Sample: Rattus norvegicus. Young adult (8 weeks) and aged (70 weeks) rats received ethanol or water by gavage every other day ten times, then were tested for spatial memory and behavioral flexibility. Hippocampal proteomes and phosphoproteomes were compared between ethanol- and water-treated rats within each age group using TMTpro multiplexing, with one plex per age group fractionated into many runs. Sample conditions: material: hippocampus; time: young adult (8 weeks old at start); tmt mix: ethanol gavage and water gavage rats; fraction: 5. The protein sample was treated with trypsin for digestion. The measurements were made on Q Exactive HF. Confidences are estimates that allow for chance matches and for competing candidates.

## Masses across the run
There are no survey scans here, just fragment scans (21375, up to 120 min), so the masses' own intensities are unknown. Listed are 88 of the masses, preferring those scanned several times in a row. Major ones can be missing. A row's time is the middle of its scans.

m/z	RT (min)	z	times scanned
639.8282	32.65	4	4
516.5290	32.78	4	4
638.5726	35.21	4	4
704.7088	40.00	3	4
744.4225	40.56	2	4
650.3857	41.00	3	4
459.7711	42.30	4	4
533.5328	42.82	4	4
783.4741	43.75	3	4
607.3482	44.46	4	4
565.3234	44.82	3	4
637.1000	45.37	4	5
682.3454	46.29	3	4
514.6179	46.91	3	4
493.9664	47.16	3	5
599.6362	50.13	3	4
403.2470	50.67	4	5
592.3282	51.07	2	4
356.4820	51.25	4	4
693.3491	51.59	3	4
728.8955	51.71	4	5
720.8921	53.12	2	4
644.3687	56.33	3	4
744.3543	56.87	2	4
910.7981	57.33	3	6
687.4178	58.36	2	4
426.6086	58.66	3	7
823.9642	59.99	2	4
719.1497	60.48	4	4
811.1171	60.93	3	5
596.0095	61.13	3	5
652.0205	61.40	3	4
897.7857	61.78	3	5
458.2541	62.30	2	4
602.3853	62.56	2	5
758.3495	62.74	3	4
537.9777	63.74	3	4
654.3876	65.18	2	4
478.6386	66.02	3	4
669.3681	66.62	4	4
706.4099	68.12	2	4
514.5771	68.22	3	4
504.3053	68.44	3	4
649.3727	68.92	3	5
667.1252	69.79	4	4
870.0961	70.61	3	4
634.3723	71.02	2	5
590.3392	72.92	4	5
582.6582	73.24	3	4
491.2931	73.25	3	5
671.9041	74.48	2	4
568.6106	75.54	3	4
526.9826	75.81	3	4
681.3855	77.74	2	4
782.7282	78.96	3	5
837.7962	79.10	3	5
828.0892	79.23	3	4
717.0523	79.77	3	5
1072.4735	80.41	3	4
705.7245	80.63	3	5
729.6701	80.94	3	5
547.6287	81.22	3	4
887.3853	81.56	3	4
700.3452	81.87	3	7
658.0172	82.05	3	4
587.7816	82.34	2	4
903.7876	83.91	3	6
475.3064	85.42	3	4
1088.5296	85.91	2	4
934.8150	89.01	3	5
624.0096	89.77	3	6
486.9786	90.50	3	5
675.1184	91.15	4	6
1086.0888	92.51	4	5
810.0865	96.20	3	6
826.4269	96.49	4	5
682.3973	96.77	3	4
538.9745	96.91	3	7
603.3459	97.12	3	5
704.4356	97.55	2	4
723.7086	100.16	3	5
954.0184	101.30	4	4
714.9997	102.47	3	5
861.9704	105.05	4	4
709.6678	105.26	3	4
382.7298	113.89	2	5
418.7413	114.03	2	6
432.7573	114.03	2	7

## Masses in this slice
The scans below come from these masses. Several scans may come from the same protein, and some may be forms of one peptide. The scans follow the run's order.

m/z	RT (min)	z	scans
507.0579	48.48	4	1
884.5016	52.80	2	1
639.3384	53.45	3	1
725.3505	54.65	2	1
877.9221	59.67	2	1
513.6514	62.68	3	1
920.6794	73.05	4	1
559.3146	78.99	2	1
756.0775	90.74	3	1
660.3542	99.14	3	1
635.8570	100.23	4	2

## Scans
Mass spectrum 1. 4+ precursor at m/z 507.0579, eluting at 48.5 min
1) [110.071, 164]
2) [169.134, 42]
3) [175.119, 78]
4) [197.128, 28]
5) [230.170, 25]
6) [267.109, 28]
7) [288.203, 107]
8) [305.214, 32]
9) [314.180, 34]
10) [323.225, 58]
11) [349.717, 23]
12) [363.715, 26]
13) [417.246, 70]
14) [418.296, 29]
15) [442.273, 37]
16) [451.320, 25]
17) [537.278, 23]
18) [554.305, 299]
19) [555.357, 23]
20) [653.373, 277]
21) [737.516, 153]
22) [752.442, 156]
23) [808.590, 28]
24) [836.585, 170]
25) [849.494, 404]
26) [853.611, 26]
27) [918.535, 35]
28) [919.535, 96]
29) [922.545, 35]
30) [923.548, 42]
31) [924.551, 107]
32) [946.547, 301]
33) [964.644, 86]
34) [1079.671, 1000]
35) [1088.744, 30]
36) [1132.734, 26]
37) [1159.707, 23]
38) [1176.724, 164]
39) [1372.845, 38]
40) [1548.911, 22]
Marked peaks:
175.119  y1 +R
288.203  y2 +L
417.246  y3 +E
554.305  y4 +H
653.373  y5 +V
752.442  y6 +V
849.494  y7 +P
946.547  y8 +P
737.516  b1 +(+304.21)-K(+304.21)
836.585  b2 +V
964.644  b3 +Q
1079.671  b4 +D
1176.724  b5 +P
1372.845  b7 +PV
537.278  y4-NH3
1159.707  b5-NH3
808.590  a2
169.134  PV-CO internal
197.128  PV internal
267.109  HE internal
110.071  H immonium
305.214  whole tag
Ranked matches:
#1 (+304.21)-K(+304.21)VQDPPVVHELR - 99%

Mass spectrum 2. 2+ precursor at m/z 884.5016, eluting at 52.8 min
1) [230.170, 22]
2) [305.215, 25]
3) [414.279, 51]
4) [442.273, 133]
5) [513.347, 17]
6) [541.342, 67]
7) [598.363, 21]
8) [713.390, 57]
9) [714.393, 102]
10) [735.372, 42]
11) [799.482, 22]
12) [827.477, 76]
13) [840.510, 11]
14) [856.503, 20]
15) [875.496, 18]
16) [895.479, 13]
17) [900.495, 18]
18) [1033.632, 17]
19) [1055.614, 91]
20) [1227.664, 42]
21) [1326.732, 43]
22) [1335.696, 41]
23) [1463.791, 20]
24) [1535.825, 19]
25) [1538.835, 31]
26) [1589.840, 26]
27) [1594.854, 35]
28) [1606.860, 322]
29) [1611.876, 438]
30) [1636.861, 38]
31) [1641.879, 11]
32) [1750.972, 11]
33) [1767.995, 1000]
Marked peaks:
1033.632  y8
1227.664  y10 +GD(+21.98)
1326.732  y11 +V
442.273  b1 +(+304.21)-H
541.342  b2 +V
598.363  b3 +G
735.372  b4 +D(+21.98)
414.279  a1
513.347  a2
875.496  prec-H2O 2+
1767.995  prec
305.215  whole tag
Ranked matches:
#1 (+304.21)-HVGDLGNVAAGK(+304.21), carrying a sodium ion in place of a proton (+21.982 Da) at an undetermined site - 40%

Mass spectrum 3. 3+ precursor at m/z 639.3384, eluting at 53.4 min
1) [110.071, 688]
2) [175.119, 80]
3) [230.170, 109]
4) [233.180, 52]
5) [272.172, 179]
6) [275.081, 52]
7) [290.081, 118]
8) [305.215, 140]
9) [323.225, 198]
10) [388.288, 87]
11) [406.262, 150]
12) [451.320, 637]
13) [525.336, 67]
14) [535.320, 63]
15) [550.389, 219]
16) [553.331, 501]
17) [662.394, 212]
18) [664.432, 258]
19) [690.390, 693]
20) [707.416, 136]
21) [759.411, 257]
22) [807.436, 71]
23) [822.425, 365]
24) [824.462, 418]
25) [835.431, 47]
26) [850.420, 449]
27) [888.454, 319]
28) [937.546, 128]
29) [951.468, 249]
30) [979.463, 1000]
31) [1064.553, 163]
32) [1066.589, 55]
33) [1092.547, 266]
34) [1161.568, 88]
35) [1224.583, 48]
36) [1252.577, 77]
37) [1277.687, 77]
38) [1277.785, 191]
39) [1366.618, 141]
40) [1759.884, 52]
Marked peaks:
451.320  y1 +K(+304.21)
550.389  y2 +V
664.432  y3 +N
824.462  y4 +C(+57.02)
937.546  y5 +I
1066.589  y6 +E
406.262  b1 +(+304.21)-T
553.331  b2 +F
690.390  b3 +H
850.420  b4 +C(+57.02)
979.463  b5 +E
1092.547  b6 +I
1252.577  b7 +C(+57.02)
1366.618  b8 +N
807.436  y4-NH3
535.320  b2-H2O
525.336  a2
662.394  a3
822.425  a4
951.468  a5
1064.553  a6
1224.583  a7
275.081  C(+57.02)N internal
290.081  C(+57.02)E internal
110.071  H immonium
305.215  whole tag
Ranked matches:
#1 (+304.21)-TFHC(+57.02)EIC(+57.02)NVK(+304.21) - 99%

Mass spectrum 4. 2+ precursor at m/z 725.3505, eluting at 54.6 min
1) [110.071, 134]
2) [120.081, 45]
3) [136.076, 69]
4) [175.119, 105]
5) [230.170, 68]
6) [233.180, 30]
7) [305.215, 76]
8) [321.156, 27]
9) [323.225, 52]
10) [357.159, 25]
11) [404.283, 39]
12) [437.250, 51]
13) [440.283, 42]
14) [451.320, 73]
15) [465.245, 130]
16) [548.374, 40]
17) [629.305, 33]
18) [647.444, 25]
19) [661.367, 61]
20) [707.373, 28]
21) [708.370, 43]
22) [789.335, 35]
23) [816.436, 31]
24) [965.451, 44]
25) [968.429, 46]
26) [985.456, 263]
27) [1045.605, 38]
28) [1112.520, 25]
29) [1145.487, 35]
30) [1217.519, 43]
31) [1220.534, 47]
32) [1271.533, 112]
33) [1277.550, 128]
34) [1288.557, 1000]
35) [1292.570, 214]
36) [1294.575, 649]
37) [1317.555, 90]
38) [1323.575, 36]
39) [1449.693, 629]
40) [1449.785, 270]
Marked peaks:
175.119  y1 +R
629.305  y5
789.335  y6 +C(+57.02)
985.456  y8 +PV
465.245  b1 +(+304.21)-C(+57.02)
661.367  b3 +PV
965.451  b6 +C(+57.02)GS
1112.520  b7 +F
321.156  y2-NH3
968.429  y8-NH3
437.250  a1
1449.693  prec
120.081  F immonium
136.076  Y immonium
305.215  whole tag
Ranked matches:
#1 (+304.21)-C(+57.02)PVC(+57.02)GSFYR - 99%

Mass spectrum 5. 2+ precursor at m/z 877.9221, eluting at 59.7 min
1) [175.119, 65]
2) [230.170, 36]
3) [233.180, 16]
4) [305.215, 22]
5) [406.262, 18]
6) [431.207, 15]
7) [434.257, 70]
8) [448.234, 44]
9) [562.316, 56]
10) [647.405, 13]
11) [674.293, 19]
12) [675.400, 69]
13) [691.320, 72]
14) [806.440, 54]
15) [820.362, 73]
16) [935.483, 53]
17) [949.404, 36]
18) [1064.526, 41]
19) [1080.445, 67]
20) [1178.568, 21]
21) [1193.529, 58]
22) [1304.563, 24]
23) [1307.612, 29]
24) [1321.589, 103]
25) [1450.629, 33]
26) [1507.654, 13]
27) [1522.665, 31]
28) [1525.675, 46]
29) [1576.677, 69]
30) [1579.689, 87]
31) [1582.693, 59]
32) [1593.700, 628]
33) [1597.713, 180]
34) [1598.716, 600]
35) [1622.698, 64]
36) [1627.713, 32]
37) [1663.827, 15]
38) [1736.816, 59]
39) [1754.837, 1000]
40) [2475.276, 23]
Marked peaks:
175.119  y1 +R
448.234  y3 +C(+57.02)L
691.320  y5 +NE
820.362  y6 +E
949.404  y7 +E
1080.445  y8 +M
1193.529  y9 +L
1321.589  y10 +Q
434.257  b1 +(+304.21)-E
562.316  b2 +Q
675.400  b3 +L
806.440  b4 +M
935.483  b5 +E
1064.526  b6 +E
1178.568  b7 +N
1307.612  b8 +E
431.207  y3-NH3
674.293  y5-NH3
1304.563  y10-NH3
406.262  a1
647.405  a3
1754.837  prec
305.215  whole tag
Ranked matches:
#1 (+304.21)-EQLMEENEC(+57.02)LR - 99%

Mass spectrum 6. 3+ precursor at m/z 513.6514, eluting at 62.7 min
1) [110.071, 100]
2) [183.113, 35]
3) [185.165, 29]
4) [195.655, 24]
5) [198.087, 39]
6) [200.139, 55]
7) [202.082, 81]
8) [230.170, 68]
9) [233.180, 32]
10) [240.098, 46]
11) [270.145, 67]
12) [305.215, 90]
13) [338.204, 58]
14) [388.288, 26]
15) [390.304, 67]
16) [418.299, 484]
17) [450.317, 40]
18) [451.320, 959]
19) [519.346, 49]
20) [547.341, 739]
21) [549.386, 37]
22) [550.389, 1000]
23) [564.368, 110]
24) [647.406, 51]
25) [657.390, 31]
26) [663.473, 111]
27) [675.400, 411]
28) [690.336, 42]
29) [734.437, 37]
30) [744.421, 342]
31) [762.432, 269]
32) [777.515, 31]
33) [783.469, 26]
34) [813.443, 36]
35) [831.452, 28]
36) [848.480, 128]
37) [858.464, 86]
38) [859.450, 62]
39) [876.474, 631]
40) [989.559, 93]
Marked peaks:
451.320  y1 +K(+304.21)
550.389  y2 +V
663.473  y3 +I
777.515  y4 +N
418.299  b1 +(+304.21)-L
547.341  b2 +E
675.400  b3 +Q
762.432  b4 +S
876.474  b5 +N
989.559  b6 +I
657.390  b3-H2O
744.421  b4-H2O
858.464  b5-H2O
859.450  b5-NH3
390.304  a1
519.346  a2
647.406  a3
734.437  a4
848.480  a5
202.082  SN internal
305.215  whole tag
Ranked matches:
#1 (+304.21)-LEQSNIVK(+304.21) - 99%

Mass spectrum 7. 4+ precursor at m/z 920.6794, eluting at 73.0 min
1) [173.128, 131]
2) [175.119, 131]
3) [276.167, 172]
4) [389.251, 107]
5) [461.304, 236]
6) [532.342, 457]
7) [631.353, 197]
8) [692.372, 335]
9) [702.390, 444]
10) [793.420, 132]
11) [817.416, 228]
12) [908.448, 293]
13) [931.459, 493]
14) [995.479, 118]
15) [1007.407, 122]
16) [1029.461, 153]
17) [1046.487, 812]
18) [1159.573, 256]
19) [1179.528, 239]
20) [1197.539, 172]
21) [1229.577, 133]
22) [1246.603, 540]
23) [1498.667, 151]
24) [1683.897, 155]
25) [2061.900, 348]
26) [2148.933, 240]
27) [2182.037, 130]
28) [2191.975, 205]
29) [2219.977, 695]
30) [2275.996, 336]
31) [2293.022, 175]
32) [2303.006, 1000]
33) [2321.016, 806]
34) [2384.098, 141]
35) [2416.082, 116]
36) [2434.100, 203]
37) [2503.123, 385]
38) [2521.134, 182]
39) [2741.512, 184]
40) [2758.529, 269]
Marked peaks:
175.119  y1 +R
276.167  y2 +T
389.251  y3 +I
631.353  y5 +NQ
702.390  y6 +A
817.416  y7 +D
931.459  y8 +N
1046.487  y9 +D
1159.573  y10 +L
1246.603  y11 +S
2182.037  y19
2384.098  y21 +SD
461.304  b2 +(+304.21)-GV
532.342  b3 +A
692.372  b4 +C(+57.02)
793.420  b5 +T
908.448  b6 +D
995.479  b7 +S
1197.539  b9 +DS
1498.667  b12 +VSD
2061.900  b16
2148.933  b17 +S
2219.977  b18 +A
2321.016  b19 +T
2434.100  b20 +I
2521.134  b21 +S
1029.461  y9-NH3
1229.577  y11-NH3
1179.528  b9-H2O
2303.006  b19-H2O
2416.082  b20-H2O
2503.123  b21-H2O
2191.975  a18
2293.022  a19
Ranked matches:
#1 (+304.21)-GVAC(+57.02)TDSDSVSDYREDSATISLDNDANQITR - 99%

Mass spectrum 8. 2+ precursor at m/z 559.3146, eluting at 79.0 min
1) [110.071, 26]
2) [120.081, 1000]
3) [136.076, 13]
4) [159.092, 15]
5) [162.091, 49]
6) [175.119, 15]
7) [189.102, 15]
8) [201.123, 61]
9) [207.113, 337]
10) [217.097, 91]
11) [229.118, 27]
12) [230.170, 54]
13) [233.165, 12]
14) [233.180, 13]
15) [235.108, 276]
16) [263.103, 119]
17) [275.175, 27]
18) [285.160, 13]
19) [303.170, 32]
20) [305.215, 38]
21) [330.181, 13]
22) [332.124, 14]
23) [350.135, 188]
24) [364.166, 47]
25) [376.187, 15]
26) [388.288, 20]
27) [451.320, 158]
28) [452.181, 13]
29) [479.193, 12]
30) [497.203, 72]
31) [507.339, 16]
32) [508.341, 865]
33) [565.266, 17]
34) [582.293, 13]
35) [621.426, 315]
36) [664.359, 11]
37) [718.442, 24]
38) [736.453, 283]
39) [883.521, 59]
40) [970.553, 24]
Marked peaks:
451.320  y1 +K(+304.21)
508.341  y2 +G
621.426  y3 +L
736.453  y4 +D
883.521  y5 +F
970.553  y6 +S
235.108  b2 +FS
497.203  b4 +FD
718.442  y4-H2O
217.097  b2-H2O
364.166  b3-H2O
479.193  b4-H2O
207.113  a2
201.123  DL-CO internal
229.118  DL internal
263.103  FD internal
332.124  SFD-H2O internal
350.135  SFD internal
376.187  FDL internal
120.081  F immonium
305.215  whole tag
Ranked matches:
#1 FSFDLGK(+304.21) - 99%

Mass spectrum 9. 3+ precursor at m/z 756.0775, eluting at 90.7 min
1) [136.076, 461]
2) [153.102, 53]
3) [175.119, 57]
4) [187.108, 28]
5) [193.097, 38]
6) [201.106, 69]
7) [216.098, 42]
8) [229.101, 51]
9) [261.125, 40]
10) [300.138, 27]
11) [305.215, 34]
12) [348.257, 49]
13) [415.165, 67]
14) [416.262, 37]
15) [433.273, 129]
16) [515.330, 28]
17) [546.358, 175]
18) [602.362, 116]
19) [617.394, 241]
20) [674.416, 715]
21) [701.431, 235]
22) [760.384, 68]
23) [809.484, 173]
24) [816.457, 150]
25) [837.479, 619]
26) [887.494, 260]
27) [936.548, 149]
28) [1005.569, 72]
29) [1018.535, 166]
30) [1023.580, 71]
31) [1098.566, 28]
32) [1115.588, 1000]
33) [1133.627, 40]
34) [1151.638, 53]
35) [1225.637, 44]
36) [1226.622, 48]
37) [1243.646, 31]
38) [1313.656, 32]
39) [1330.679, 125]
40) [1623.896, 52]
Marked peaks:
175.119  y1 +R
416.262  y3 +LQ
515.330  y4 +V
602.362  y5 +S
701.431  y6 +V
816.457  y7 +D
887.494  y8 +A
1018.535  y9 +M
1115.588  y10 +P
1243.646  y11 +Q
1330.679  y12 +S
433.273  b1 +(+304.21)-Q
546.358  b2 +I
617.394  b3 +A
674.416  b4 +G
837.479  b5 +Y
936.548  b6 +V
1023.580  b7 +S
1151.638  b8 +Q
1098.566  y10-NH3
1225.637  y11-H2O
1226.622  y11-NH3
1313.656  y12-NH3
1005.569  b7-H2O
1133.627  b8-H2O
809.484  a5
187.108  VS internal
201.106  PM-CO internal
216.098  SQ internal
229.101  PM internal
300.138  PMA internal
415.165  PMAD internal
136.076  Y immonium
305.215  whole tag
Ranked matches:
#1 (+304.21)-QIAGYVSQPMADVSVLQR - 99%

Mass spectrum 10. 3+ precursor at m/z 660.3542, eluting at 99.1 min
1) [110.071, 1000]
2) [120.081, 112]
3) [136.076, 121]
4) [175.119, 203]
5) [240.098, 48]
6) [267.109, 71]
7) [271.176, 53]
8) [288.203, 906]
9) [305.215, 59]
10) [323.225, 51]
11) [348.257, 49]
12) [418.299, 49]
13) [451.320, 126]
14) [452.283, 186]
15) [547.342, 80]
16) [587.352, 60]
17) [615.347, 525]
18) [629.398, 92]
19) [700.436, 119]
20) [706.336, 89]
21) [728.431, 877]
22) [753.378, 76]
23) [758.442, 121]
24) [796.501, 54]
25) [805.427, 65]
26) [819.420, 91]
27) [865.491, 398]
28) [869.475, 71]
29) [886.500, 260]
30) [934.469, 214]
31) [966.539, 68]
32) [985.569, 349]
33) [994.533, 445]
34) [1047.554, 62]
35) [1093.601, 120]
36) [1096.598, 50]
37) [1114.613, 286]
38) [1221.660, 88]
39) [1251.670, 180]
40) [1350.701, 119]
Marked peaks:
175.119  y1 +R
288.203  y2 +L
706.336  y6
819.420  y7 +L
547.342  b2 +(+304.21)-EL
805.427  b4 +EE
934.469  b5 +E
1047.554  b6 +L
271.176  y2-NH3
305.215  whole tag
Ranked matches:
#1 (+304.21)-ELEEELLLSSEDLR - 98%

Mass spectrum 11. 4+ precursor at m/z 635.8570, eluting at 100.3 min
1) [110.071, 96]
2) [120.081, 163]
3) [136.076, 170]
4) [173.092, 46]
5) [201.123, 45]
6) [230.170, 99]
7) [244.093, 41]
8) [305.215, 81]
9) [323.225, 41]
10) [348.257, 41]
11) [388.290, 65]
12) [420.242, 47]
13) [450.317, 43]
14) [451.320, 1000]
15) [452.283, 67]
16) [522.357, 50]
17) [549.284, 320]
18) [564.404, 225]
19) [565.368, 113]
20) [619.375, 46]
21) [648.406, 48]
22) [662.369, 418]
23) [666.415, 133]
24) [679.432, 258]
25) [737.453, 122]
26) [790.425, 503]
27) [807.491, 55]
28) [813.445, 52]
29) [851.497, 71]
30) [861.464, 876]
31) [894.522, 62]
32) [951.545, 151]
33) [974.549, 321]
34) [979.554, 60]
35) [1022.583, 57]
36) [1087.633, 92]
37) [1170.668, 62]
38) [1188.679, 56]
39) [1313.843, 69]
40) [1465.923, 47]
Marked peaks:
451.320  y1 +K(+304.21)
564.404  y2 +I
679.432  y3 +D
807.491  y4 +Q
894.522  y5 +S
951.545  y6 +G
1022.583  y7 +A
420.242  b1 +(+304.21)-D
549.284  b2 +E
662.369  b3 +L
790.425  b4 +Q
861.464  b5 +A
974.549  b6 +L
1087.633  b7 +L
1188.679  b8 +T
1170.668  b8-H2O
173.092  TA internal
244.093  QD internal
305.215  whole tag
Ranked matches:
#1 (+304.21)-DELQALLTATGTAGSQDIK(+304.21) - 99%

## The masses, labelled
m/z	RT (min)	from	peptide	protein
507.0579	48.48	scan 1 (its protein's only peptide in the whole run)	(+304.21)-K(+304.21)VQDPPVVHELR	Dnajb5 (rests on one peptide)
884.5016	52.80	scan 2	(+304.21)-HVGDLGNVAAGK(+304.21) plus a sodium ion in place of a proton (+21.982 Da), site not determined (only a guess)	Sod1, if the peptide is right
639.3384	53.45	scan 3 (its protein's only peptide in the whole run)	(+304.21)-TFHC(+57.02)EIC(+57.02)NVK(+304.21)	Zfp385a (rests on one peptide)
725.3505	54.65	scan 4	(+304.21)-C(+57.02)PVC(+57.02)GSFYR	Trim9
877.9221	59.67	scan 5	(+304.21)-EQLMEENEC(+57.02)LR	Bltp3b
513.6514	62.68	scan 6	(+304.21)-LEQSNIVK(+304.21)	Fkbp4
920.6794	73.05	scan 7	(+304.21)-GVAC(+57.02)TDSDSVSDYREDSATISLDNDANQITR	Bltp3b
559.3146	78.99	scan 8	FSFDLGK(+304.21)	Fkbp4
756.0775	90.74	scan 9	(+304.21)-QIAGYVSQPMADVSVLQR	Elmo2
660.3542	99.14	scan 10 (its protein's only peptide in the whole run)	(+304.21)-ELEEELLLSSEDLR	Bcar3 (rests on one peptide)
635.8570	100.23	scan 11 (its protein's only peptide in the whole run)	(+304.21)-DELQALLTATGTAGSQDIK(+304.21)	Snta1 (rests on one peptide)

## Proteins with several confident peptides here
- Scans 5 and 7: 2 peptides of Similar to CG31653-PA, isoform CRA_a (Bltp3b, A6IFS5). These scans cover residues 1000-1030 and 1422-1432 of its 1467 residues.
- Scans 6 and 8: 2 peptides of Peptidyl-prolyl cis-trans isomerase FKBP4 (Fkbp4, Q9QVC8). These scans cover residues 77-83 and 267-274 of its 458 residues.